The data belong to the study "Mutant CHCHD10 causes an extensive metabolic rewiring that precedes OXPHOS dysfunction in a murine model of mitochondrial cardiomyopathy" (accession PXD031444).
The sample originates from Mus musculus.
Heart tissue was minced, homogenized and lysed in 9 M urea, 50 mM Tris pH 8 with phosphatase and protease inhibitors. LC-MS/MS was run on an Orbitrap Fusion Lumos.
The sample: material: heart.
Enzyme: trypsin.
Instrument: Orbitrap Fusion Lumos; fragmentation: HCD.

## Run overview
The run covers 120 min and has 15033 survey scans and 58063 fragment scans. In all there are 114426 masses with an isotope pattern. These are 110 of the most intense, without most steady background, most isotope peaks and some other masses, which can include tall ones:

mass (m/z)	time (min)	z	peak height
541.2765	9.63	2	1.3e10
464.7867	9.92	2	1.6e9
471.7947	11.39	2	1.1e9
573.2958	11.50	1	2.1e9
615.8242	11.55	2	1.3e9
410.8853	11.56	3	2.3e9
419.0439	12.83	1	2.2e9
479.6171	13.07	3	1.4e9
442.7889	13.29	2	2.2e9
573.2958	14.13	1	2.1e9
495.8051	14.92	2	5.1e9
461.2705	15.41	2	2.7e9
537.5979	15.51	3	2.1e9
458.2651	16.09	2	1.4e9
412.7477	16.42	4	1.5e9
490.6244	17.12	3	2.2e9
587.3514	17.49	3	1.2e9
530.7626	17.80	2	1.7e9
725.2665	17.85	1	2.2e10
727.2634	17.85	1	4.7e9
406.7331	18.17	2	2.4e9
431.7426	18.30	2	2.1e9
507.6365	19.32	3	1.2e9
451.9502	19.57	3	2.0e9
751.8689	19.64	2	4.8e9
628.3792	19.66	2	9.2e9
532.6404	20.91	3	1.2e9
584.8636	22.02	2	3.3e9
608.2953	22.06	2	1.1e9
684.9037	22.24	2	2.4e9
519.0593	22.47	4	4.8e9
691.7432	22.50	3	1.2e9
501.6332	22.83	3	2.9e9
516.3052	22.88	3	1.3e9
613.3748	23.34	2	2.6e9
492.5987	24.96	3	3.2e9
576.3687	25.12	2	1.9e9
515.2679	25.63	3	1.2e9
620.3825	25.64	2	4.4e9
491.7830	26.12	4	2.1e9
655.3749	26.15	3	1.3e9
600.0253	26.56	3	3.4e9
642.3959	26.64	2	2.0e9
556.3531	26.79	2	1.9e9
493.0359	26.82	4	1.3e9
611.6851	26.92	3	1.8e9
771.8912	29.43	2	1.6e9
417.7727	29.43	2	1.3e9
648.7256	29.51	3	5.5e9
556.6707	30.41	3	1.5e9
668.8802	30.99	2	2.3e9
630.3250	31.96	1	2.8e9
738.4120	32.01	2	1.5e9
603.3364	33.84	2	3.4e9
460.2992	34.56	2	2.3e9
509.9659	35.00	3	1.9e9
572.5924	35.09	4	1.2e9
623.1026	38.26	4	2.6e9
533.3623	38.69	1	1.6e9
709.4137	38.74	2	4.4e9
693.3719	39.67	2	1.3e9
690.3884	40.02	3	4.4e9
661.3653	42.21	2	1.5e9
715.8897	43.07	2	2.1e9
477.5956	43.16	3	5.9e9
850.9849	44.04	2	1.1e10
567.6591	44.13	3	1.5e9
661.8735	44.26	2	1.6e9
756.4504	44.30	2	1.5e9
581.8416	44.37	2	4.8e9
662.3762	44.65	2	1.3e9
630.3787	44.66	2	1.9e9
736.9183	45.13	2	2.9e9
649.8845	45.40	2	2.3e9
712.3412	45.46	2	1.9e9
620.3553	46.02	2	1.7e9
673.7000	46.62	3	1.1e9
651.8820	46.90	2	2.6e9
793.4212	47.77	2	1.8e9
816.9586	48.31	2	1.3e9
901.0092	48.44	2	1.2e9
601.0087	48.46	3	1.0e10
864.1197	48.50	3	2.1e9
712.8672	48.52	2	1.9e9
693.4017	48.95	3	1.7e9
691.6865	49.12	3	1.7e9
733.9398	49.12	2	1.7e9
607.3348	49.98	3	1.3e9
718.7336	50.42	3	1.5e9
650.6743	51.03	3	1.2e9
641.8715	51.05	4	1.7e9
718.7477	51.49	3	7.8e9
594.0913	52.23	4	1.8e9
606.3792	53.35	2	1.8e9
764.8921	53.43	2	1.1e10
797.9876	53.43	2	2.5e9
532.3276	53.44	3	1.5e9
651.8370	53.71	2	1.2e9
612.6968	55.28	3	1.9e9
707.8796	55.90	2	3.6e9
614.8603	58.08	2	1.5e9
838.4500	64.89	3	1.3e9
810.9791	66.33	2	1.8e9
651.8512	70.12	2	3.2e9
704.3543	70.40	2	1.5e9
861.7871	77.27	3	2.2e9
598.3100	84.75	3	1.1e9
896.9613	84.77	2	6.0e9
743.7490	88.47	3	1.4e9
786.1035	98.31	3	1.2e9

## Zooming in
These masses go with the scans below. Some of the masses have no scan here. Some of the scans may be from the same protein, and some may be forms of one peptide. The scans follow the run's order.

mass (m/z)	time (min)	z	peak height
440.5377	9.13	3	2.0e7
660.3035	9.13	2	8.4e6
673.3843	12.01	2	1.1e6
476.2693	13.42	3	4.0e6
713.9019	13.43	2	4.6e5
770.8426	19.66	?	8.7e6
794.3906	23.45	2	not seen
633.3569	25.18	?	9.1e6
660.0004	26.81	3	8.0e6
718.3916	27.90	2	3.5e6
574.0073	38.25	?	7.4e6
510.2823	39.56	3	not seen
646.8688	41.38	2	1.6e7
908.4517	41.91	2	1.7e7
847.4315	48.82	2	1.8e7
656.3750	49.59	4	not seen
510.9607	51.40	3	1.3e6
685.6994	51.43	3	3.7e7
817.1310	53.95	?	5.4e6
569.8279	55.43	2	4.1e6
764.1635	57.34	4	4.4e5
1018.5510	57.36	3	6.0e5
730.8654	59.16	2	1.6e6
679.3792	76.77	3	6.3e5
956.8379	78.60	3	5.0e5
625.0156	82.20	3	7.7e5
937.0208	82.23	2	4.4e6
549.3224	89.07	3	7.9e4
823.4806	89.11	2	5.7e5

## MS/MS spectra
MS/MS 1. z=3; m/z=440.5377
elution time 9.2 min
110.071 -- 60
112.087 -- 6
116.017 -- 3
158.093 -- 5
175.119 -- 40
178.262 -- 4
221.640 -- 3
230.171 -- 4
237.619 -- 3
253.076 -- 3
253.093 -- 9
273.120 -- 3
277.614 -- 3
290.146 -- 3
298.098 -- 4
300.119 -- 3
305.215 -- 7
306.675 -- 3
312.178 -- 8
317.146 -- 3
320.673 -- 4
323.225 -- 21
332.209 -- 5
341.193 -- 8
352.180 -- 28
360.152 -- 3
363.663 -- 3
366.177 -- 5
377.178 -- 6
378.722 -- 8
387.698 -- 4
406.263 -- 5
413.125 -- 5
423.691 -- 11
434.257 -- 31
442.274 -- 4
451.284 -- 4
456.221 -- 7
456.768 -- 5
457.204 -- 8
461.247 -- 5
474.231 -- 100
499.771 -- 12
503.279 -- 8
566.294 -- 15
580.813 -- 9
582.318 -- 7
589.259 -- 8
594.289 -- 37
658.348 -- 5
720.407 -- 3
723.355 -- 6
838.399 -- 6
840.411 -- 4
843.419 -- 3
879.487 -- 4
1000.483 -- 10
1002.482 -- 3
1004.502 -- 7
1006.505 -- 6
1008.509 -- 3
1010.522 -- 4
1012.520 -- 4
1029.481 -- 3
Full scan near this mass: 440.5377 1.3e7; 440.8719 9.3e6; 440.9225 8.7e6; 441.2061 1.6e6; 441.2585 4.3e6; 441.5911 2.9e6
Matched peaks:
| m/z | ion |
|---|---|
| 175.12 | y1 +R |
| 290.15 | y2 +D |
| 377.18 | y3 +S |
| 474.23 | y4 +P |
| 237.62 | y4++ |
| 589.26 | y5 +D |
| 363.66 | y6++ +H |
| 434.26 | b1 +[+304.2071]-E |
| 594.29 | b2 +C[+57.0215] |
| 366.18 | b3++ +H |
| 423.69 | b4++ +D |
| 158.09 | y1-NH3 |
| 273.12 | y2-NH3 |
| 360.15 | y3-NH3 |
| 456.22 | y4-H2O |
| 457.20 | y4-NH3 |
| 406.26 | a1 |
| 566.29 | a2 |
| 253.09 | HD internal |
| 298.10 | C[+57.0215]H internal |
| 300.12 | DPS internal |
| 413.13 | C[+57.0215]HD internal |
| 110.07 | immonium H |
| 112.09 | immonium R-NH3 |
| 305.22 | tag ion |
Top candidate: [+304.2071]-EC[+57.0215]HDPSDR [very high]
Source protein: Propionyl-CoA carboxylase beta chain, mitochondrial (Pccb, Q99MN9)

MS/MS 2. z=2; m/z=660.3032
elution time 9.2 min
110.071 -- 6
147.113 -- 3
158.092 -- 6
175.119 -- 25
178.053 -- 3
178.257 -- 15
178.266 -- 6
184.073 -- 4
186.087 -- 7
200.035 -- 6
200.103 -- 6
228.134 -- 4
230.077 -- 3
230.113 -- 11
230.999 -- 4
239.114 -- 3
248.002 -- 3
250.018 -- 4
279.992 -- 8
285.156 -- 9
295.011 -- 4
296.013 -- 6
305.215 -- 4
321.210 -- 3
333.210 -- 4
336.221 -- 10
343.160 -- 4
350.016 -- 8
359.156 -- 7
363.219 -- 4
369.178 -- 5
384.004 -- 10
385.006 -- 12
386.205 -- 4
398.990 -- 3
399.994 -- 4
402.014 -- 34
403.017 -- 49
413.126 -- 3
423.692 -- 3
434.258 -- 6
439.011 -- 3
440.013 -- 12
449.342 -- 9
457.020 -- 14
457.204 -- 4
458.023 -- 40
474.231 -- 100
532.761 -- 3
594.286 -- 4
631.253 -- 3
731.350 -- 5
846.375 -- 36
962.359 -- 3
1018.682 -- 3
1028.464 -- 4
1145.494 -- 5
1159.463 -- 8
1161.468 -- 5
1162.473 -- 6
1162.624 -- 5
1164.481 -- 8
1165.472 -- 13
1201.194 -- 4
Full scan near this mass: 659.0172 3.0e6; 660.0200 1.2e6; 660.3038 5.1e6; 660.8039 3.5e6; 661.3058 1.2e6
The same neutral mass as scan 1, at another charge and at about the same time. The peaks in common include that scan's b1, b2, b4++, y1 and y4.
Matched peaks:
| m/z | ion |
|---|---|
| 175.12 | y1 +R |
| 474.23 | y4 +PSD |
| 434.26 | b1 +[+304.2071]-E |
| 594.29 | b2 +C[+57.0215] |
| 731.35 | b3 +H |
| 846.38 | b4 +D |
| 423.69 | b4++ |
| 1145.49 | b7 +PSD |
| 158.09 | y1-NH3 |
| 457.20 | y4-NH3 |
| 413.13 | C[+57.0215]HD internal |
| 110.07 | immonium H |
| 305.22 | tag ion |
Top candidate: [+304.2071]-EC[+57.0215]HDPSDR [moderate]
Source protein: Propionyl-CoA carboxylase beta chain, mitochondrial (Pccb, Q99MN9), if the peptide is right

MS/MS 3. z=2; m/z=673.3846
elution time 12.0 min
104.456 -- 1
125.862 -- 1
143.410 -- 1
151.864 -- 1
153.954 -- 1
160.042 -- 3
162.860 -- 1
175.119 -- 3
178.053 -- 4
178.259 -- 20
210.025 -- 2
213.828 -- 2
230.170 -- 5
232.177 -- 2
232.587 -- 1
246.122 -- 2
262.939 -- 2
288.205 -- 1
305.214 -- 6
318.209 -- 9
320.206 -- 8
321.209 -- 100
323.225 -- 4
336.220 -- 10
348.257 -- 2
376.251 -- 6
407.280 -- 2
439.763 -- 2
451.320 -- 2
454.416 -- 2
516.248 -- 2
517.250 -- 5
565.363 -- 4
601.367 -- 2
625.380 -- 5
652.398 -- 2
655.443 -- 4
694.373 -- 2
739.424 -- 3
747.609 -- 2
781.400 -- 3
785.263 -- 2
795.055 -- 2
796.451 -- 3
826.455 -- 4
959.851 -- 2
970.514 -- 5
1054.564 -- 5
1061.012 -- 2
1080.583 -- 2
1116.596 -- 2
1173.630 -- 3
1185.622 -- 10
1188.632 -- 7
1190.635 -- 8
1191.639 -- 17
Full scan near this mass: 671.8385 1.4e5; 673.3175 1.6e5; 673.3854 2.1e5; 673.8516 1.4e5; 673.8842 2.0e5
Matched peaks:
| m/z | ion |
|---|---|
| 451.32 | y1 +K[+304.2071] |
| 565.36 | y2 +N |
| 652.40 | y3 +S |
| 739.42 | y4 +S |
| 826.46 | y5 +S |
| 694.37 | b4 |
| 781.40 | b5 +S |
| 305.21 | tag ion |
Top candidate: [+304.2071]-TNSSSNK[+304.2071] [high]
Source protein: Keratin, type I cytoskeletal 39 (Krt39, Q6IFX4) (or a close relative), a common contaminant

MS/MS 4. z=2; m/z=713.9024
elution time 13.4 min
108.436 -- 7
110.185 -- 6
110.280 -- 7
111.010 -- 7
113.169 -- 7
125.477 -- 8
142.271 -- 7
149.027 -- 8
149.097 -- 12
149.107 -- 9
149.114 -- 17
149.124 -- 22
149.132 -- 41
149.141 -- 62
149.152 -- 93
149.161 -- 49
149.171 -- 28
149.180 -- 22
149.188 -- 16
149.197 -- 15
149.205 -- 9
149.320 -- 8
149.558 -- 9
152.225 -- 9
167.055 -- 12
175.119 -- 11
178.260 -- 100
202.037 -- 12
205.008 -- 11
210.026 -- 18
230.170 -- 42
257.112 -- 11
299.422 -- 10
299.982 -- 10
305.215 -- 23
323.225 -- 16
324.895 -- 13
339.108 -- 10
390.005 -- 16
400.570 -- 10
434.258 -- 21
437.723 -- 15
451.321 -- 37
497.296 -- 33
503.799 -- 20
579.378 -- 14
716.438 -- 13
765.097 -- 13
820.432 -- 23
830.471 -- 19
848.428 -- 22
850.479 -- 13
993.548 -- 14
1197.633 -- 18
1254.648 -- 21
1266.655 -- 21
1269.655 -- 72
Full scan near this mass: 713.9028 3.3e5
Matched peaks:
| m/z | ion |
|---|---|
| 451.32 | y1 +K[+304.2071] |
| 579.38 | y2 +Q |
| 716.44 | y3 +H |
| 830.47 | y5 +GG |
| 993.55 | y6 +Y |
| 434.26 | b1 +[+304.2071]-E |
| 848.43 | b5 |
| 820.43 | a5 |
| 305.22 | tag ion |
Top candidate: [+304.2071]-EYGGHQK[+304.2071] [high]
Source protein: Target of rapamycin complex subunit LST8 (Mlst8, Q9DCJ1)

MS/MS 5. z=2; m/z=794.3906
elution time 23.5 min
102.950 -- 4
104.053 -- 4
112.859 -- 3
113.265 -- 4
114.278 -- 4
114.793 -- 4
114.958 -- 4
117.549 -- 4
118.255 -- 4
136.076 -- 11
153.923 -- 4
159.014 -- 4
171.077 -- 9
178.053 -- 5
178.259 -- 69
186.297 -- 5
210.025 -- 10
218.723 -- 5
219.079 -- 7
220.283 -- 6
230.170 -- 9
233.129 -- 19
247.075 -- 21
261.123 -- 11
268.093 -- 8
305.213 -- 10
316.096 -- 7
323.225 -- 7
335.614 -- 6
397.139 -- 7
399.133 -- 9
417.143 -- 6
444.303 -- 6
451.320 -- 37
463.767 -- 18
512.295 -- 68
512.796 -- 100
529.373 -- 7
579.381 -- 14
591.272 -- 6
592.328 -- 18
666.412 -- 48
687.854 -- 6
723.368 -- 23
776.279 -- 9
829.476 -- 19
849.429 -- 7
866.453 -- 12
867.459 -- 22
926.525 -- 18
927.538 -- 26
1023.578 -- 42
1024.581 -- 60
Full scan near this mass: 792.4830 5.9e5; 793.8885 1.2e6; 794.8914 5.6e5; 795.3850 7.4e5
Matched peaks: none made
Top candidate: not identified

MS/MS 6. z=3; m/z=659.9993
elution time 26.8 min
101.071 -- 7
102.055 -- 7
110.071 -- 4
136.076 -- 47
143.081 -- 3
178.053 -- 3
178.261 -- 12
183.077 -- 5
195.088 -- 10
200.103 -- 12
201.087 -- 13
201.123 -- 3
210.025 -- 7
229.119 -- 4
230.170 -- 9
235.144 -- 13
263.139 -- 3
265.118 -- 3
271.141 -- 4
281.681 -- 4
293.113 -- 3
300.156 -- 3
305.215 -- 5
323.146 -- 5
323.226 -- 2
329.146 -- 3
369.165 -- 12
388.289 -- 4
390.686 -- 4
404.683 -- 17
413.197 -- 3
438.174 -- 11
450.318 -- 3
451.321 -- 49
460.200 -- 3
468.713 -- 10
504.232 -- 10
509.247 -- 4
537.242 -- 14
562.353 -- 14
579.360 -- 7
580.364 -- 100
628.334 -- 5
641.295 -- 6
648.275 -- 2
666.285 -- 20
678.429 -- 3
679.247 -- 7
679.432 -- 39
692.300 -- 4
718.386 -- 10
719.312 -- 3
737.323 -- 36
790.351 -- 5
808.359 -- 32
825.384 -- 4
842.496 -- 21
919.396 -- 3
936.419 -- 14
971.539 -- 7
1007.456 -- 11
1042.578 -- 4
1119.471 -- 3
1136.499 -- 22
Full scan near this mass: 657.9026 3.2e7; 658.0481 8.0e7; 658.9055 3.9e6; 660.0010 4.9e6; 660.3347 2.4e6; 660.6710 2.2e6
Matched peaks:
| m/z | ion |
|---|---|
| 451.32 | y1 +K[+304.2071] |
| 580.36 | y2 +E |
| 679.43 | y3 +V |
| 842.50 | y4 +Y |
| 971.54 | y5 +E |
| 1042.58 | y6 +A |
| 195.09 | b2 +GH |
| 323.15 | b3 +Q |
| 438.17 | b4 +D |
| 537.24 | b5 +V |
| 666.29 | b6 +E |
| 737.32 | b7 +A |
| 369.17 | b7++ |
| 808.36 | b8 +A |
| 404.68 | b8++ |
| 936.42 | b9 +Q |
| 468.71 | b9++ |
| 1007.46 | b10 +A |
| 504.23 | b10++ |
| 1136.50 | b11 +E |
| 562.35 | y2-H2O |
| 281.68 | y2-H2O++ |
| 648.28 | b6-H2O |
| 719.31 | b7-H2O |
| 790.35 | b8-H2O |
| 919.40 | b9-NH3 |
| 460.20 | b9-NH3++ |
| 1119.47 | b11-NH3 |
| 509.25 | a5 |
| 143.08 | AA internal |
| 183.08 | EA-H2O internal |
| 200.10 | AQ internal |
| 201.09 | EA internal |
| 201.12 | VE-CO internal |
| 229.12 | VE internal |
| 235.14 | YV-CO internal |
| 263.14 | YV internal |
| 265.12 | EY-CO internal |
| 271.14 | AAQ internal |
| 293.11 | EY internal |
| 300.16 | VEA internal |
| 329.15 | QAE internal |
| 101.07 | immonium Q |
| 102.06 | immonium E |
| 110.07 | immonium H |
| 136.08 | immonium Y |
| 305.22 | tag ion |
Top candidate: GHQDVEAAQAEYVEK[+304.2071] [very high]
Source protein: Propionyl-CoA carboxylase beta chain, mitochondrial (Pccb, Q99MN9)

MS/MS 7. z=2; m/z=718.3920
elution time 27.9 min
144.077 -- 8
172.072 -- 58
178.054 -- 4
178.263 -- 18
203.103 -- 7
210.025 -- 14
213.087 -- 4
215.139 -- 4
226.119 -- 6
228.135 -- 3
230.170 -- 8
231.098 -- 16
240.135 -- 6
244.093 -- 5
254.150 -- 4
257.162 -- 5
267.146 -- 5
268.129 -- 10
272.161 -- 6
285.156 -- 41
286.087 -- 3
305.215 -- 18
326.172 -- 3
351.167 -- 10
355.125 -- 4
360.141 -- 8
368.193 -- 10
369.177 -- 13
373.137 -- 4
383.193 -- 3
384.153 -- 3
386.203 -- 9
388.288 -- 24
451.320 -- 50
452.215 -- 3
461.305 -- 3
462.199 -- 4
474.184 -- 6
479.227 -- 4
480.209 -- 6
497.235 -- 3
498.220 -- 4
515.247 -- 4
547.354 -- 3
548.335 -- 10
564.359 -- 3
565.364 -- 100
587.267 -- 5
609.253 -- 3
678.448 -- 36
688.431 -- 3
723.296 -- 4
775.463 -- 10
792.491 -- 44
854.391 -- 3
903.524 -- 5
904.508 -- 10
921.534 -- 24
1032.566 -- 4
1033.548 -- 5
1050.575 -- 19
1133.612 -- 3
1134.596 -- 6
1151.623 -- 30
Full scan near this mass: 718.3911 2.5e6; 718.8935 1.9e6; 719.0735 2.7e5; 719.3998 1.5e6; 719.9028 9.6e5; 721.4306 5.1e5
Matched peaks:
| m/z | ion |
|---|---|
| 451.32 | y1 +K[+304.2071] |
| 565.36 | y2 +N |
| 678.45 | y3 +L |
| 792.49 | y4 +N |
| 921.53 | y5 +E |
| 1050.58 | y6 +E |
| 1151.62 | y7 +T |
| 172.07 | b2 +NG |
| 285.16 | b3 +I |
| 386.20 | b4 +T |
| 515.25 | b5 +E |
| 547.35 | y2-H2O |
| 548.34 | y2-NH3 |
| 775.46 | y4-NH3 |
| 903.52 | y5-H2O |
| 904.51 | y5-NH3 |
| 1032.57 | y6-H2O |
| 1033.55 | y6-NH3 |
| 1133.61 | y7-H2O |
| 1134.60 | y7-NH3 |
| 267.15 | b3-H2O |
| 268.13 | b3-NH3 |
| 368.19 | b4-H2O |
| 369.18 | b4-NH3 |
| 497.24 | b5-H2O |
| 498.22 | b5-NH3 |
| 854.39 | b8-NH3 |
| 144.08 | a2 |
| 257.16 | a3 |
| 203.10 | TE-CO internal |
| 213.09 | TE-H2O internal |
| 215.14 | IT internal |
| 228.14 | NL internal |
| 231.10 | TE internal |
| 244.09 | EN internal |
| 254.15 | GIT-H2O internal |
| 272.16 | GIT internal |
| 355.13 | EEN-H2O internal |
| 360.14 | TEE internal |
| 373.14 | EEN internal |
| 474.18 | TEEN internal |
| 305.22 | tag ion |
Top candidate: NGITEENLNK[+304.2071] [very high]
Source protein: Syntaxin-binding protein 1 (Stxbp1, O08599)

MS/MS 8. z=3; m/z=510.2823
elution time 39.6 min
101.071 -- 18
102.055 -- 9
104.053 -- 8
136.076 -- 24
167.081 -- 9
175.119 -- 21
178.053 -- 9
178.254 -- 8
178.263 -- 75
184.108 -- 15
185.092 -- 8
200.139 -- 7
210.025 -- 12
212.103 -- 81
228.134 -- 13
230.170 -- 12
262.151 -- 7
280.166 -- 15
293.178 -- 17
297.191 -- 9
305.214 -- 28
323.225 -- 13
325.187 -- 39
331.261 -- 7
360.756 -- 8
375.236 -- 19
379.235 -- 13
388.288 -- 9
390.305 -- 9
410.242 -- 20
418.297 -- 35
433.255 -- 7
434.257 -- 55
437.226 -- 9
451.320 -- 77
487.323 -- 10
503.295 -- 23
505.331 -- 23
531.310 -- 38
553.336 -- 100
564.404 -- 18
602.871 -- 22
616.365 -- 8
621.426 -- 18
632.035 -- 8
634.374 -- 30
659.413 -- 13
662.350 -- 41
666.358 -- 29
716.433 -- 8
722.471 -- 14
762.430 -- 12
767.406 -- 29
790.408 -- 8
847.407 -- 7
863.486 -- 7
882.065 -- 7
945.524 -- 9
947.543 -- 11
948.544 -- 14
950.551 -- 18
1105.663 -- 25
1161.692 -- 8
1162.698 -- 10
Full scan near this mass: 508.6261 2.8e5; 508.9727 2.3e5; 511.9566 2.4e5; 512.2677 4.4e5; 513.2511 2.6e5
Matched peaks:
| m/z | ion |
|---|---|
| 175.12 | y1 +R |
| 262.15 | y2 +S |
| 375.24 | y3 +L |
| 503.30 | y4 +Q |
| 666.36 | y5 +Y |
| 767.41 | y6 +T |
| 418.30 | b1 +[+304.2071]-I |
| 505.33 | b2 +S |
| 634.37 | b3 +E |
| 762.43 | b4 +Q |
| 863.49 | b5 +T |
| 487.32 | b2-H2O |
| 616.37 | b3-H2O |
| 390.31 | a1 |
| 101.07 | immonium Q |
| 102.06 | immonium E |
| 136.08 | immonium Y |
| 305.21 | tag ion |
Top candidate: [+304.2071]-ISEQTYQLSR [very high]
Source protein: Syntaxin-binding protein 1 (Stxbp1, O08599)

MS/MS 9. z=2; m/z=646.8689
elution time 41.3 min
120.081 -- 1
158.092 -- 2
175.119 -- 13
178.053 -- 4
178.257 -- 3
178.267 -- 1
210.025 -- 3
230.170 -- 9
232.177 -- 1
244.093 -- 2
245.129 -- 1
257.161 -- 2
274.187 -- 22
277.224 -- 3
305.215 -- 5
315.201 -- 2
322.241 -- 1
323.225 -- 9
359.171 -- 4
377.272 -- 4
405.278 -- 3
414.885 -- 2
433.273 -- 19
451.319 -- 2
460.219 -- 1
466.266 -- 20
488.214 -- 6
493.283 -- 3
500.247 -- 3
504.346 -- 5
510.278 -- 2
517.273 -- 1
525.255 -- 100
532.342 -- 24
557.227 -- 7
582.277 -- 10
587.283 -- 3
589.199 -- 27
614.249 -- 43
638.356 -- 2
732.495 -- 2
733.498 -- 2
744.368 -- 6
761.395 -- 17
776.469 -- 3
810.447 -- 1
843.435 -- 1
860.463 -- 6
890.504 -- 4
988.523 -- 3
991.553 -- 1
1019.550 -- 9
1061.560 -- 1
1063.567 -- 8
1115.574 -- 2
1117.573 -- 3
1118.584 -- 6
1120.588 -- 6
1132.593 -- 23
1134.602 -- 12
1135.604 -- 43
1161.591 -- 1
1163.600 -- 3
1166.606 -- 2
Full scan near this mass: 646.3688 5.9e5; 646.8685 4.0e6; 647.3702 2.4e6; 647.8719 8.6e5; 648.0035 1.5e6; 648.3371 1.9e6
Matched peaks:
| m/z | ion |
|---|---|
| 175.12 | y1 +R |
| 274.19 | y2 +V |
| 517.27 | y4 +NE |
| 761.40 | y6 +PF |
| 860.46 | y7 +V |
| 433.27 | b1 +[+304.2071]-Q |
| 532.34 | b2 +V |
| 776.47 | b4 +PF |
| 890.50 | b5 +N |
| 1019.55 | b6 +E |
| 158.09 | y1-NH3 |
| 257.16 | y2-NH3 |
| 500.25 | y4-NH3 |
| 744.37 | y6-NH3 |
| 843.44 | y7-NH3 |
| 405.28 | a1 |
| 504.35 | a2 |
| 991.55 | a6 |
| 638.36 | parent-NH3++ |
| 359.17 | PFN internal |
| 488.21 | PFNE internal |
| 587.28 | PFNEV internal |
| 120.08 | immonium F |
| 305.22 | tag ion |
Top candidate: [+304.2071]-QVPFNEVR [very high]
Source protein: RNA-binding protein FXR1 (Fxr1, Q61584)

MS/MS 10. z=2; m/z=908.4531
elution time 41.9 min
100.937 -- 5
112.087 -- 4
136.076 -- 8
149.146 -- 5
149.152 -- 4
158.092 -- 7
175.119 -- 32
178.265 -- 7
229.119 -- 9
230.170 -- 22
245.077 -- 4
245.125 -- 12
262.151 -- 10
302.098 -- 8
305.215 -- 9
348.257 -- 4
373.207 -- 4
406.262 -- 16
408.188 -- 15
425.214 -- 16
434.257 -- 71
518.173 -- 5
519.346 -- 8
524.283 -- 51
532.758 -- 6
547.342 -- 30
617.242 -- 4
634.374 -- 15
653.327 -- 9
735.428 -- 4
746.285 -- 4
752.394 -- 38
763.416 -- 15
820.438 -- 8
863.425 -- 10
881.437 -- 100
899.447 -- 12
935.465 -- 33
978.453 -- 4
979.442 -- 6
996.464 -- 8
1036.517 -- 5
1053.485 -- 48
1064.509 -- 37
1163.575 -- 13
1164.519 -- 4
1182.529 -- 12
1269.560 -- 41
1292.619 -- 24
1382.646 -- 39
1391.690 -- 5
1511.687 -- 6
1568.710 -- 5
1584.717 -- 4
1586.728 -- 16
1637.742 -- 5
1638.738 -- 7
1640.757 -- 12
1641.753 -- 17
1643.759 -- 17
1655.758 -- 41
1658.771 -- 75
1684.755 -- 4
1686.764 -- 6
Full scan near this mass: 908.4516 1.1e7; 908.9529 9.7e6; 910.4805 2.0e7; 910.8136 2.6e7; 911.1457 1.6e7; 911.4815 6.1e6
Matched peaks:
| m/z | ion |
|---|---|
| 175.12 | y1 +R |
| 262.15 | y2 +S |
| 425.21 | y3 +Y |
| 524.28 | y4 +V |
| 653.33 | y5 +E |
| 752.39 | y6 +V |
| 881.44 | y7 +E |
| 996.46 | y8 +D |
| 1053.49 | y9 +G |
| 1182.53 | y10 +E |
| 1269.56 | y11 +S |
| 1382.65 | y12 +I |
| 434.26 | b1 +[+304.2071]-E |
| 547.34 | b2 +I |
| 634.37 | b3 +S |
| 763.42 | b4 +E |
| 820.44 | b5 +G |
| 935.47 | b6 +D |
| 1064.51 | b7 +E |
| 1163.58 | b8 +V |
| 1292.62 | b9 +E |
| 1391.69 | b10 +V |
| 158.09 | y1-NH3 |
| 245.13 | y2-NH3 |
| 408.19 | y3-NH3 |
| 863.43 | y7-H2O |
| 978.45 | y8-H2O |
| 979.44 | y8-NH3 |
| 1164.52 | y10-H2O |
| 406.26 | a1 |
| 519.35 | a2 |
| 1036.52 | a7 |
| 899.45 | parent-H2O++ |
| 229.12 | EV internal |
| 245.08 | DE internal |
| 302.10 | EGD internal |
| 112.09 | immonium R-NH3 |
| 136.08 | immonium Y |
| 305.22 | tag ion |
Top candidate: [+304.2071]-EISEGDEVEVYSR [very high]
Source protein: RNA-binding protein FXR1 (Fxr1, Q61584)

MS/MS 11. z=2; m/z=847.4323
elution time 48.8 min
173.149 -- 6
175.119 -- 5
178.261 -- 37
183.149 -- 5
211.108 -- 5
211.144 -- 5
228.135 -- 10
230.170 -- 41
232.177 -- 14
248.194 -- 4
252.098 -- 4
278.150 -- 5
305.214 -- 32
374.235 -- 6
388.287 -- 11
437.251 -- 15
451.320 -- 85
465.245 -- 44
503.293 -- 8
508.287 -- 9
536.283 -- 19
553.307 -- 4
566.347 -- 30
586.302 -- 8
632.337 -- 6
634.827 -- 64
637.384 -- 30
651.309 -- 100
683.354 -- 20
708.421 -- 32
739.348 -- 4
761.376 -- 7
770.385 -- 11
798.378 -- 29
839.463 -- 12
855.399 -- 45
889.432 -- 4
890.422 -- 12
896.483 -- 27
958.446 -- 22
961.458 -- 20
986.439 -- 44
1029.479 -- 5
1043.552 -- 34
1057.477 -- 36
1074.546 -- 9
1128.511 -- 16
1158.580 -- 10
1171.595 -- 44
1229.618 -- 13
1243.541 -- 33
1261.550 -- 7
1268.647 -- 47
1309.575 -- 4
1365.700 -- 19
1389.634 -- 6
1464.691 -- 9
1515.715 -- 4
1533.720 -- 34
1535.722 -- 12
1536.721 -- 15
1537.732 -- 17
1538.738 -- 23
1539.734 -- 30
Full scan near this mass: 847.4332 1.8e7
Matched peaks:
| m/z | ion |
|---|---|
| 451.32 | y1 +K[+304.2071] |
| 566.35 | y2 +D |
| 637.38 | y3 +A |
| 708.42 | y4 +A |
| 839.46 | y5 +M |
| 896.48 | y6 +G |
| 1043.55 | y7 +F |
| 1158.58 | y8 +D |
| 1229.62 | y9 +A |
| 465.25 | b1 +[+304.2071]-C[+57.0215] |
| 536.28 | b2 +A |
| 651.31 | b3 +D |
| 798.38 | b4 +F |
| 855.40 | b5 +G |
| 986.44 | b6 +M |
| 1057.48 | b7 +A |
| 1128.51 | b8 +A |
| 1243.54 | b9 +D |
| 437.25 | a1 |
| 508.29 | a2 |
| 770.39 | a4 |
| 958.45 | a6 |
| 1029.48 | a7 |
| 305.21 | tag ion |
Top candidate: [+304.2071]-C[+57.0215]ADFGMAADK[+304.2071] [very high]
Source protein: Propionyl-CoA carboxylase beta chain, mitochondrial (Pccb, Q99MN9)

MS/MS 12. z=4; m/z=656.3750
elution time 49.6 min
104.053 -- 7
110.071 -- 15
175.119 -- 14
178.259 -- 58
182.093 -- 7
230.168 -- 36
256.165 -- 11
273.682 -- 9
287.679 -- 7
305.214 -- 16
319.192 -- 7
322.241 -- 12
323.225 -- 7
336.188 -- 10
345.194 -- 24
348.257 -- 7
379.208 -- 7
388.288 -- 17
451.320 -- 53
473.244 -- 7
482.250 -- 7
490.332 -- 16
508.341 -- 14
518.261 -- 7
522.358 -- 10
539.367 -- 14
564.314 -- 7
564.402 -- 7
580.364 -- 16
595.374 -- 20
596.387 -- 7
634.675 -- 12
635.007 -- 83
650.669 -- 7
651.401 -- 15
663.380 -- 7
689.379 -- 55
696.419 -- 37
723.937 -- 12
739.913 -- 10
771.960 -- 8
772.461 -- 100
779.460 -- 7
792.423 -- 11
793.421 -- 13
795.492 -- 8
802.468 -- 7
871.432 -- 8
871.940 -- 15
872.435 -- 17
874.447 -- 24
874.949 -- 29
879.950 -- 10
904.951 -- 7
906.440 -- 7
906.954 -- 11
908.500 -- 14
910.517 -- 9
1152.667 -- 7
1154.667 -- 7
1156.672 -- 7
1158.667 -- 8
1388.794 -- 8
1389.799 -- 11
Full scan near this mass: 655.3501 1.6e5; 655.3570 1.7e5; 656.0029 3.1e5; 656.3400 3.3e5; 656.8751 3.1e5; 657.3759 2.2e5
Matched peaks:
| m/z | ion |
|---|---|
| 451.32 | y1 +K[+304.2071] |
| 539.37 | y4++ +PPK[+304.2071] |
| 596.39 | y5++ +N |
| 564.31 | b2 +[+304.2071]-C[+57.0215]V |
| 663.38 | b3 +V |
| 792.42 | b4 +E |
| 305.21 | tag ion |
Top candidate: [+304.2071]-C[+57.0215]VVEPAAGDLDNPPK[+304.2071]K[+304.2071] [high]
Source protein: Inositol 1,4,5-trisphosphate-gated calcium channel ITPR3 (Itpr3, P70227)

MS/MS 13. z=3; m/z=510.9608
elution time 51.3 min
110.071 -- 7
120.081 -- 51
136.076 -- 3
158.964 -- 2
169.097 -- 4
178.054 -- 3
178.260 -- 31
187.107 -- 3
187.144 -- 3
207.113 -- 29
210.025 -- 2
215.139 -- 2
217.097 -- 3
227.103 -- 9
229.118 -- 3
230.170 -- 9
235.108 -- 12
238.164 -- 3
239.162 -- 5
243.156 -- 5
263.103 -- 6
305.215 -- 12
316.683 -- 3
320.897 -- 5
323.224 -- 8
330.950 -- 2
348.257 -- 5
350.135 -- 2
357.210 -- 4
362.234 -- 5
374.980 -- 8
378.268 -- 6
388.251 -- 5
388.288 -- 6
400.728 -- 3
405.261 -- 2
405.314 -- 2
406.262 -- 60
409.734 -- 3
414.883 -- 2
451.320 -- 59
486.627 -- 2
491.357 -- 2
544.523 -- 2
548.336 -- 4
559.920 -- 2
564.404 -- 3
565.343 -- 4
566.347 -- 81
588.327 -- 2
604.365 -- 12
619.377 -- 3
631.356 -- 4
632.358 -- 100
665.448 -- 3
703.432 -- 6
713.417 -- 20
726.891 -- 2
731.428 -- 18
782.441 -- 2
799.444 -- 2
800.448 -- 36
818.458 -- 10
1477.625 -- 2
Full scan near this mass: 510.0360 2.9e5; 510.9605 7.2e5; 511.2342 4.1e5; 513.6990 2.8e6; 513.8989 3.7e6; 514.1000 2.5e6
Matched peaks:
| m/z | ion |
|---|---|
| 451.32 | y1 +K[+304.2071] |
| 566.35 | y2 +D |
| 713.42 | y3 +F |
| 357.21 | y3++ |
| 800.45 | y4 +S |
| 400.73 | y4++ |
| 406.26 | b1 +[+304.2071]-T |
| 632.36 | b3 +PE |
| 731.43 | b4 +V |
| 818.46 | b5 +S |
| 548.34 | y2-H2O |
| 782.44 | y4-H2O |
| 378.27 | a1 |
| 604.37 | a3 |
| 703.43 | a4 |
| 169.10 | VS-H2O internal |
| 187.11 | VS internal |
| 207.11 | SF-CO internal |
| 217.10 | SF-H2O internal |
| 227.10 | PE internal |
| 229.12 | EV internal |
| 235.11 | SF internal |
| 263.10 | FD internal |
| 350.14 | SFD internal |
| 120.08 | immonium F |
| 305.22 | tag ion |
Top candidate: [+304.2071]-TPEVSFDK[+304.2071] [very high]
Source protein: Complex I intermediate-associated protein 30, mitochondrial (Ndufaf1, Q9CWX2)

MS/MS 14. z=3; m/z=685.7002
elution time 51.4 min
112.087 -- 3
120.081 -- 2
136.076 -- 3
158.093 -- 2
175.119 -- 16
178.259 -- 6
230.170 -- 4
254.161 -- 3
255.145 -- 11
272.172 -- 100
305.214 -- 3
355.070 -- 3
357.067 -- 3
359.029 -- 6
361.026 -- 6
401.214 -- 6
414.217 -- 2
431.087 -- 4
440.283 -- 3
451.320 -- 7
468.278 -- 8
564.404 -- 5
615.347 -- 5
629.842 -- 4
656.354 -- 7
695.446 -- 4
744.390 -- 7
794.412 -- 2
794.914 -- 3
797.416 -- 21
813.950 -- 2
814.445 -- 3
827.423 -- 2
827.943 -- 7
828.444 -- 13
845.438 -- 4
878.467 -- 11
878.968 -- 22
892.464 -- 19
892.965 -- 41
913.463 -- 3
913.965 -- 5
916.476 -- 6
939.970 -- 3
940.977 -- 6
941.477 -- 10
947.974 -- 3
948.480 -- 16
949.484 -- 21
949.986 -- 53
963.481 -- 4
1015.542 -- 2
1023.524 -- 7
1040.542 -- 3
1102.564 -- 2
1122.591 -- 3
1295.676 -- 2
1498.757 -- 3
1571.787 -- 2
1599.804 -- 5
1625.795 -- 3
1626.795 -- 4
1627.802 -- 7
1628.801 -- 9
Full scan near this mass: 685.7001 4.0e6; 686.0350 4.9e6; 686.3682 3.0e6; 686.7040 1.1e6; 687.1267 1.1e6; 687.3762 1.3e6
Matched peaks:
| m/z | ion |
|---|---|
| 175.12 | y1 +R |
| 272.17 | y2 +P |
| 401.21 | y3 +E |
| 797.42 | y7 |
| 1040.54 | y9 +SR |
| 656.35 | y12++ +TAV |
| 794.41 | y14++ +FE |
| 468.28 | b1 +[+304.2071]-Y |
| 615.35 | b2 +F |
| 744.39 | b3 +E |
| 845.44 | b4 +T |
| 916.48 | b5 +A |
| 1015.54 | b6 +V |
| 629.84 | b8++ +SR |
| 827.94 | b12++ |
| 892.46 | b13++ +E |
| 158.09 | y1-NH3 |
| 254.16 | y2-H2O |
| 255.15 | y2-NH3 |
| 1023.52 | y9-NH3 |
| 1122.59 | y10-NH3 |
| 827.42 | b4-H2O |
| 440.28 | a1 |
| 112.09 | immonium R-NH3 |
| 120.08 | immonium F |
| 136.08 | immonium Y |
| 305.21 | tag ion |
| 794.91 | y14++ M+1 |
| 828.44 | b12++ M+1 |
Top candidate: [+304.2071]-YFETAVSRPGLEEPR [very high]
Source protein: H-2 class I histocompatibility antigen, D-B alpha chain (H2-D1, P01899)

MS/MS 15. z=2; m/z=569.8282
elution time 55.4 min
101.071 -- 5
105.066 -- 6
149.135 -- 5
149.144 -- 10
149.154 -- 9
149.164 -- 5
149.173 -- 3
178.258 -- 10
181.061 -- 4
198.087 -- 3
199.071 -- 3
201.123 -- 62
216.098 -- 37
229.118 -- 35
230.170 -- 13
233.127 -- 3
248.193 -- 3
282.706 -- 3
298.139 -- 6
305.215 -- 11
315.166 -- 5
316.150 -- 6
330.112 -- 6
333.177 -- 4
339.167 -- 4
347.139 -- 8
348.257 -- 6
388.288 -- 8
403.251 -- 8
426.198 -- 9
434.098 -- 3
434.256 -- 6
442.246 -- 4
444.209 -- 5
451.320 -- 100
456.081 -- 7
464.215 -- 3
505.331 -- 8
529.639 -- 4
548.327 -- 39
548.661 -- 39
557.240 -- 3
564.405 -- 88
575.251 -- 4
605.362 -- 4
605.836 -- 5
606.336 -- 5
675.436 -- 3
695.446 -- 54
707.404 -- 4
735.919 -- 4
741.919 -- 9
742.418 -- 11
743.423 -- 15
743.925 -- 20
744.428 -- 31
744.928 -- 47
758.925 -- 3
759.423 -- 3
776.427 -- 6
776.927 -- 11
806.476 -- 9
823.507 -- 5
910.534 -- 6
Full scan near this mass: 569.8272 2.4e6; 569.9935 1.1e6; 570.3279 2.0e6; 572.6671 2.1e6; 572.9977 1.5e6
Matched peaks:
| m/z | ion |
|---|---|
| 451.32 | y1 +K[+304.2071] |
| 564.41 | y2 +L |
| 695.45 | y3 +M |
| 823.51 | y4 +Q |
| 910.53 | y5 +S |
| 229.12 | b2 +DL |
| 316.15 | b3 +S |
| 444.21 | b4 +Q |
| 575.25 | b5 +M |
| 806.48 | y4-NH3 |
| 298.14 | b3-H2O |
| 426.20 | b4-H2O |
| 557.24 | b5-H2O |
| 201.12 | a2 |
| 198.09 | SQ-H2O internal |
| 216.10 | SQ internal |
| 347.14 | SQM internal |
| 101.07 | immonium Q |
| 305.22 | tag ion |
Top candidate: DLSQMLK[+304.2071] [high]
Source protein: Syntaxin-binding protein 1 (Stxbp1, O08599) (or a close relative)

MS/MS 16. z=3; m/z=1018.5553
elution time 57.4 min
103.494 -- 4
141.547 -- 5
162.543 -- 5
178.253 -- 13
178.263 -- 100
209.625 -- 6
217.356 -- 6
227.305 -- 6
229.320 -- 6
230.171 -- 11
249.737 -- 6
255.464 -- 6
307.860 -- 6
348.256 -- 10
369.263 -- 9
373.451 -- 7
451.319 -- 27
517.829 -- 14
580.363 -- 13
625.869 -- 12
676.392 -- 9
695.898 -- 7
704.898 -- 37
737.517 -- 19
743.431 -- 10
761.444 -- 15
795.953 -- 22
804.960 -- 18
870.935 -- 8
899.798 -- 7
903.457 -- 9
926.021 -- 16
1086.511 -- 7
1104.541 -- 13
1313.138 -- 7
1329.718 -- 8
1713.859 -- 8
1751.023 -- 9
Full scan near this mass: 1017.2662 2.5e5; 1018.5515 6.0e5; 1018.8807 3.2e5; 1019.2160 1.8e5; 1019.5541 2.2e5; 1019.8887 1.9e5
Matched peaks:
| m/z | ion |
|---|---|
| 451.32 | y1 +K[+304.2071] |
| 580.36 | y2 +E |
| 743.43 | y3 +Y |
| 903.46 | y4 +C[+57.0215] |
| 1104.54 | y6 +SN |
| 737.52 | b1 +[+304.2071]-K[+304.2071] |
| 369.26 | b1++ |
| 517.83 | b4++ +PAE |
| 625.87 | b6++ +SE |
| 676.39 | b7++ +T |
| 704.90 | b8++ +G |
| 761.44 | b9++ +L |
| 804.96 | b10++ +S |
| 926.02 | b12++ +LE |
| 1086.51 | y6-H2O |
| 695.90 | b8-H2O++ |
| 795.95 | b10-H2O++ |
Top candidate: [+304.2071]-K[+304.2071]PAESETGLSLEVSNC[+57.0215]YEK[+304.2071] [high]
Source protein: RNA-binding protein 20 (Rbm20, Q3UQS8)

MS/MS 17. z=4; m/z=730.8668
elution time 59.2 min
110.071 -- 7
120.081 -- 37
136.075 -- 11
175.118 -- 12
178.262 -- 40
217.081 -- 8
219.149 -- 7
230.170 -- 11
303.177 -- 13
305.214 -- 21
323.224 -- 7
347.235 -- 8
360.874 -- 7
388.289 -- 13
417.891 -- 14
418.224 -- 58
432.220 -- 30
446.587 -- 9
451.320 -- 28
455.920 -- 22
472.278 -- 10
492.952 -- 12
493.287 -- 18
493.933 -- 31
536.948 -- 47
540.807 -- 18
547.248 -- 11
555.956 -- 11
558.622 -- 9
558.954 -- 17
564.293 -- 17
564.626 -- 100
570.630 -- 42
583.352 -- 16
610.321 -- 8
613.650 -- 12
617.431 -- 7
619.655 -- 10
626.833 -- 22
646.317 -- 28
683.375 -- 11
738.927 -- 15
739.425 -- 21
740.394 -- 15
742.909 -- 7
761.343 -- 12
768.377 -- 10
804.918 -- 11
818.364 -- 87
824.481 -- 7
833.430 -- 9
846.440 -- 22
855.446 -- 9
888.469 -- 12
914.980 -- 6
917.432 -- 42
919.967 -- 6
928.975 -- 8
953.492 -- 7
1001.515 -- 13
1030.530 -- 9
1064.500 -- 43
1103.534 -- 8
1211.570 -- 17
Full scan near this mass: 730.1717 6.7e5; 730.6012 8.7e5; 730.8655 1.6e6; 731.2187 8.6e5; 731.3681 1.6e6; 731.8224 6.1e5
Matched peaks: none made
Top candidate: no confident match

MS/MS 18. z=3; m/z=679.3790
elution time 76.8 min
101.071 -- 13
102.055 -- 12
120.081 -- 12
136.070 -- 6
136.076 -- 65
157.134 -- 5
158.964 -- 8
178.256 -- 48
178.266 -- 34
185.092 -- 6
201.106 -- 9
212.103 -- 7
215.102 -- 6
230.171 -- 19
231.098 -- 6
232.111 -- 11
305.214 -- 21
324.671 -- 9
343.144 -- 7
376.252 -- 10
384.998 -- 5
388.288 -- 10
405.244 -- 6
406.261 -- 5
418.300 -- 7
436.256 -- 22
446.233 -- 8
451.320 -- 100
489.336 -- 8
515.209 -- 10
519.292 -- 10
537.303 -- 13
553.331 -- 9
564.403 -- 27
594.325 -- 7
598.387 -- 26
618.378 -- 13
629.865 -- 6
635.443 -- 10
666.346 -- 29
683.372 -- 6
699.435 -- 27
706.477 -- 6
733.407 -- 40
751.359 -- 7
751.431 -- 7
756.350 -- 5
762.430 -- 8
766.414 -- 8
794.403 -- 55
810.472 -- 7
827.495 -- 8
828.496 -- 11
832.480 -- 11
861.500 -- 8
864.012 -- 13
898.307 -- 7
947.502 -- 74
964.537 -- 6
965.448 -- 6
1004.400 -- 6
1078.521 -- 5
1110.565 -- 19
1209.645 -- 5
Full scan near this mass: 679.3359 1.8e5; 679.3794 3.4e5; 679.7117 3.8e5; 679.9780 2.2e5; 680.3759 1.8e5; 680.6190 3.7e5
Matched peaks:
| m/z | ion |
|---|---|
| 451.32 | y1 +K[+304.2071] |
| 598.39 | y2 +F |
| 699.44 | y3 +T |
| 827.50 | y4 +Q |
| 376.25 | b1 +[+304.2071]-A |
| 489.34 | b2 +L |
| 618.38 | b3 +E |
| 733.41 | b4 +D |
| 832.48 | b5 +V |
| 947.50 | b6 +D |
| 1110.57 | b7 +Y |
| 810.47 | y4-NH3 |
| 405.24 | y4-H2O++ |
| 215.10 | DV internal |
| 101.07 | immonium Q |
| 102.06 | immonium E |
| 120.08 | immonium F |
| 136.08 | immonium Y |
| 305.21 | tag ion |
Top candidate: [+304.2071]-ALEDVDYVQTFK[+304.2071] [very high]
Source protein: Serine/threonine-protein phosphatase 4 regulatory subunit 3A (Ppp4r3a, Q6P2K6)

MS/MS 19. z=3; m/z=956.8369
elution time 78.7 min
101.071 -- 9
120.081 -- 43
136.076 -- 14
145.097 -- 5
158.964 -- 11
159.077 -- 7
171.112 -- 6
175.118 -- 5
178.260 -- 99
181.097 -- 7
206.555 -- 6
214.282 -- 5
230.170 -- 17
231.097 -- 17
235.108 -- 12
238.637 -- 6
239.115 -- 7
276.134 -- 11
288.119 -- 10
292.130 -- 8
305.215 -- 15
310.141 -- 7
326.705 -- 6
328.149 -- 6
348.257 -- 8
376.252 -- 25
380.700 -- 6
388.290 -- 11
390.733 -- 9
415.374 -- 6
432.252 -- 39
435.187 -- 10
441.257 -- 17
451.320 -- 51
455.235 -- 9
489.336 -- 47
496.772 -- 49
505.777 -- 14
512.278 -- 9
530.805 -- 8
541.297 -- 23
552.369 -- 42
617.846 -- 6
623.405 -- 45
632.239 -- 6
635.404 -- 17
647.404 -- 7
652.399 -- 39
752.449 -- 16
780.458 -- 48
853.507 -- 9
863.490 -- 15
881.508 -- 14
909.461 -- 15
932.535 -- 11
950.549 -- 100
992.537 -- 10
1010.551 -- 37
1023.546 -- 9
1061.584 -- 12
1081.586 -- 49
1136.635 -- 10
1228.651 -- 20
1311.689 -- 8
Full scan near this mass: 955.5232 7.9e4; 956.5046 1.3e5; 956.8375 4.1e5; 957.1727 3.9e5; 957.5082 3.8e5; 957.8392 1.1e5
Matched peaks:
| m/z | ion |
|---|---|
| 451.32 | y1 +K[+304.2071] |
| 552.37 | y2 +T |
| 623.41 | y3 +A |
| 752.45 | y4 +E |
| 950.55 | y6 +PT |
| 376.25 | b1 +[+304.2071]-A |
| 489.34 | b2 +L |
| 652.40 | b3 +Y |
| 780.46 | b4 +Q |
| 881.51 | b5 +T |
| 1010.55 | b6 +E |
| 1081.59 | b7 +A |
| 1228.65 | b8 +F |
| 932.54 | y6-H2O |
| 1061.58 | y7-NH3 |
| 530.81 | y7-H2O++ |
| 863.49 | b5-H2O |
| 992.54 | b6-H2O |
| 1311.69 | b9-H2O |
| 348.26 | a1 |
| 853.51 | a5 |
| 231.10 | TE internal |
| 276.13 | FQ internal |
| 288.12 | TAD internal |
| 292.13 | YQ internal |
| 310.14 | PTE-H2O internal |
| 328.15 | PTE internal |
| 435.19 | FTAD internal |
| 101.07 | immonium Q |
| 120.08 | immonium F |
| 136.08 | immonium Y |
| 305.22 | tag ion |
Top candidate: [+304.2071]-ALYQTEAFTADFQQPTEATK[+304.2071] [very high]
Source protein: Serine protease inhibitor A3M (Serpina3m, Q03734)

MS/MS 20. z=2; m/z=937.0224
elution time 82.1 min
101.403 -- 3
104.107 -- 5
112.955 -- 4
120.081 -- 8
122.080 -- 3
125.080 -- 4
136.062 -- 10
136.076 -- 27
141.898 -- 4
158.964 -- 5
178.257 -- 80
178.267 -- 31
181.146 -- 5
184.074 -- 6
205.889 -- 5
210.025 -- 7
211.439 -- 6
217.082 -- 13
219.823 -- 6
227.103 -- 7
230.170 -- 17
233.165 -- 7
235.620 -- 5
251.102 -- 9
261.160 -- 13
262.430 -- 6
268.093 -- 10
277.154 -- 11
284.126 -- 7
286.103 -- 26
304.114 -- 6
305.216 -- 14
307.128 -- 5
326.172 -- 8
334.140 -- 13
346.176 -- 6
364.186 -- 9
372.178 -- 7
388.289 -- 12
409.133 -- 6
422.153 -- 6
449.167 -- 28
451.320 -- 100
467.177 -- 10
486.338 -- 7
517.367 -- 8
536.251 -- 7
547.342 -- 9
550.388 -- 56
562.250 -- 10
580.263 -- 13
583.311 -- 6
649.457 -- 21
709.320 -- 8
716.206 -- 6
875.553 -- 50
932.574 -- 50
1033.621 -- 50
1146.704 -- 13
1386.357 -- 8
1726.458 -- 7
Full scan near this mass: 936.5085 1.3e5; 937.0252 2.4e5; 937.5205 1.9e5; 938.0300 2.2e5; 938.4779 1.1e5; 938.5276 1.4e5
Matched peaks:
| m/z | ion |
|---|---|
| 451.32 | y1 +K[+304.2071] |
| 550.39 | y2 +V |
| 649.46 | y3 +V |
| 875.55 | y5 +PE |
| 932.57 | y6 +G |
| 1033.62 | y7 +T |
| 1146.70 | y8 +I |
| 217.08 | b2 +DT |
| 304.11 | b3 +S |
| 467.18 | b4 +Y |
| 580.26 | b5 +L |
| 286.10 | b3-H2O |
| 449.17 | b4-H2O |
| 562.25 | b5-H2O |
| 709.32 | b6-H2O |
| 227.10 | PE internal |
| 233.17 | LF-CO internal |
| 251.10 | SY internal |
| 261.16 | LF internal |
| 277.15 | YL internal |
| 284.13 | GPE internal |
| 326.17 | PEV internal |
| 346.18 | SYL-H2O internal |
| 364.19 | SYL internal |
| 120.08 | immonium F |
| 136.08 | immonium Y |
| 305.22 | tag ion |
Top candidate: DTSYLFITGPEVVK[+304.2071] [very high]
Source protein: Propionyl-CoA carboxylase beta chain, mitochondrial (Pccb, Q99MN9)

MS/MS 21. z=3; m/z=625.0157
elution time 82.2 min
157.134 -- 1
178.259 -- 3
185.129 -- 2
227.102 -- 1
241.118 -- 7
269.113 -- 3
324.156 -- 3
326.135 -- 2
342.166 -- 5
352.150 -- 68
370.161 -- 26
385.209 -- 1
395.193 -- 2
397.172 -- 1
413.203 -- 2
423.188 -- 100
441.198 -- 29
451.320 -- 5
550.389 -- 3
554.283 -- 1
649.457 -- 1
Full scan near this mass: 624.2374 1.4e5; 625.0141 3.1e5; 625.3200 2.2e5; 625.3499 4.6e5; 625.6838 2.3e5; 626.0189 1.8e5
The same neutral mass as scan 20, at another charge and at about the same time. Recurring here: that scan's y1, y2 and y3.
Matched peaks:
| m/z | ion |
|---|---|
| 451.32 | y1 +K[+304.2071] |
| 550.39 | y2 +V |
| 649.46 | y3 +V |
Top candidate: DTSYLFITGPEVVK[+304.2071] [low]
Source protein: Propionyl-CoA carboxylase beta chain, mitochondrial (Pccb, Q99MN9), if the peptide is right

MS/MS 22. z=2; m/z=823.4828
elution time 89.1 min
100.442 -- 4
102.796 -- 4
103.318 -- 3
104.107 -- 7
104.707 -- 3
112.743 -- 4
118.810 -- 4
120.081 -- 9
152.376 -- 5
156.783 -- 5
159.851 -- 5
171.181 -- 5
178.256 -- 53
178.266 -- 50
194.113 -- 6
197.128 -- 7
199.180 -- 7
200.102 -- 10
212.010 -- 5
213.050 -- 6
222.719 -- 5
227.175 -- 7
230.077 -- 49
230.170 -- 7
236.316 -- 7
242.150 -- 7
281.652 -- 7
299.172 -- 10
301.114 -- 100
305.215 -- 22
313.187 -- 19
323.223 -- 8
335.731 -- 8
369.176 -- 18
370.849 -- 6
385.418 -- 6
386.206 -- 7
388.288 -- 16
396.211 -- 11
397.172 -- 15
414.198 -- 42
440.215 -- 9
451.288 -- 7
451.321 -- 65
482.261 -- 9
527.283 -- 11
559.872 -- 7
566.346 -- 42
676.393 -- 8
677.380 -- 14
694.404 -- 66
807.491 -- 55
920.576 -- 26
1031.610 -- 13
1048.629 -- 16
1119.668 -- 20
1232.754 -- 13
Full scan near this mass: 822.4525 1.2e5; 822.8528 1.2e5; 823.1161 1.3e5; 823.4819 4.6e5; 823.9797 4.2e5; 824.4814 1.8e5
Matched peaks:
| m/z | ion |
|---|---|
| 451.32 | y1 +K[+304.2071] |
| 566.35 | y2 +D |
| 694.40 | y3 +Q |
| 807.49 | y4 +I |
| 920.58 | y5 +L |
| 1048.63 | y6 +Q |
| 1119.67 | y7 +A |
| 1232.75 | y8 +L |
| 230.08 | b2 +DN |
| 301.11 | b3 +A |
| 414.20 | b4 +L |
| 527.28 | b5 +L |
| 676.39 | y3-H2O |
| 677.38 | y3-NH3 |
| 1031.61 | y6-NH3 |
| 213.05 | b2-NH3 |
| 397.17 | b4-NH3 |
| 386.21 | a4 |
| 199.18 | LL-CO internal |
| 200.10 | AQ internal |
| 227.18 | LL internal |
| 242.15 | QL internal |
| 299.17 | NAL internal |
| 313.19 | LAQ internal |
| 305.22 | tag ion |
Top candidate: DNALLAQLIQDK[+304.2071] [high]
Source protein: Syntaxin-binding protein 1 (Stxbp1, O08599)

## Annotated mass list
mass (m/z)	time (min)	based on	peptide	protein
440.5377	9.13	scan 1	[+304.2071]-EC[+57.0215]HDPSDR	Pccb
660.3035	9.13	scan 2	[+304.2071]-EC[+57.0215]HDPSDR (uncertain)	Pccb, if the peptide is right
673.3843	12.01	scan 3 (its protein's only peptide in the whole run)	[+304.2071]-TNSSSNK[+304.2071]	Krt39 (or a close relative), a contaminant (rests on one peptide)
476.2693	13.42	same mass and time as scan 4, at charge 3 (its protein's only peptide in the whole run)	[+304.2071]-EYGGHQK[+304.2071]	Mlst8 (rests on one peptide)
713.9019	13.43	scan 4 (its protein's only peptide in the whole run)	[+304.2071]-EYGGHQK[+304.2071]	Mlst8 (rests on one peptide)
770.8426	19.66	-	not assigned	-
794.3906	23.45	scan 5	not assigned	-
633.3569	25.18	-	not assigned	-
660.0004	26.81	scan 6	GHQDVEAAQAEYVEK[+304.2071]	Pccb
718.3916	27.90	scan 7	NGITEENLNK[+304.2071]	Stxbp1
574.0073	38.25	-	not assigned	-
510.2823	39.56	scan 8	[+304.2071]-ISEQTYQLSR	Stxbp1
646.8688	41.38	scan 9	[+304.2071]-QVPFNEVR	Fxr1
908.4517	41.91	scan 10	[+304.2071]-EISEGDEVEVYSR	Fxr1
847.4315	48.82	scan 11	[+304.2071]-C[+57.0215]ADFGMAADK[+304.2071]	Pccb
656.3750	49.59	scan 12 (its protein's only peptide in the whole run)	[+304.2071]-C[+57.0215]VVEPAAGDLDNPPK[+304.2071]K[+304.2071]	Itpr3 (rests on one peptide)
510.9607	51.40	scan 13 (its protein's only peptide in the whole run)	[+304.2071]-TPEVSFDK[+304.2071]	Ndufaf1 (rests on one peptide)
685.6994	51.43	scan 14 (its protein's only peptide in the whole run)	[+304.2071]-YFETAVSRPGLEEPR	H2-D1 (rests on one peptide)
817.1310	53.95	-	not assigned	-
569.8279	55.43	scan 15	DLSQMLK[+304.2071]	Stxbp1 (or a close relative)
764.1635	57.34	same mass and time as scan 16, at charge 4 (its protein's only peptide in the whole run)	[+304.2071]-K[+304.2071]PAESETGLSLEVSNC[+57.0215]YEK[+304.2071]	Rbm20 (rests on one peptide)
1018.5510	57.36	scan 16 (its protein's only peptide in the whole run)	[+304.2071]-K[+304.2071]PAESETGLSLEVSNC[+57.0215]YEK[+304.2071]	Rbm20 (rests on one peptide)
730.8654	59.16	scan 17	not assigned	-
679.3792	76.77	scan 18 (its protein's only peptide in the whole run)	[+304.2071]-ALEDVDYVQTFK[+304.2071]	Ppp4r3a (rests on one peptide)
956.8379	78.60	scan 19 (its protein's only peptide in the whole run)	[+304.2071]-ALYQTEAFTADFQQPTEATK[+304.2071]	Serpina3m (rests on one peptide)
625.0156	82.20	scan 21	DTSYLFITGPEVVK[+304.2071] (uncertain)	Pccb, if the peptide is right
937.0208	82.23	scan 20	DTSYLFITGPEVVK[+304.2071]	Pccb
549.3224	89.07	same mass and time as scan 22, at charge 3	DNALLAQLIQDK[+304.2071]	Stxbp1
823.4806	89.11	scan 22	DNALLAQLIQDK[+304.2071]	Stxbp1

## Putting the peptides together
- Scans 1, 6, 11 and 20: 4 peptides of Propionyl-CoA carboxylase beta chain, mitochondrial (Pccb, Q99MN9). These scans cover residues 92-101, 221-234, 292-299 and 477-491 of its 541 residues. Scans 2 and 21 may belong here too.
- Scans 7, 8, 15 and 22: 4 peptides of Syntaxin-binding protein 1 (Stxbp1, O08599). These scans cover residues 197-208, 326-332, 416-425 and 468-477 of its 594 residues. 1 of the peptides could also come from a close relative.
- Scans 9 and 10: 2 peptides of RNA-binding protein FXR1 (Fxr1, Q61584). These scans cover residues 41-48 and 58-70 of its 677 residues.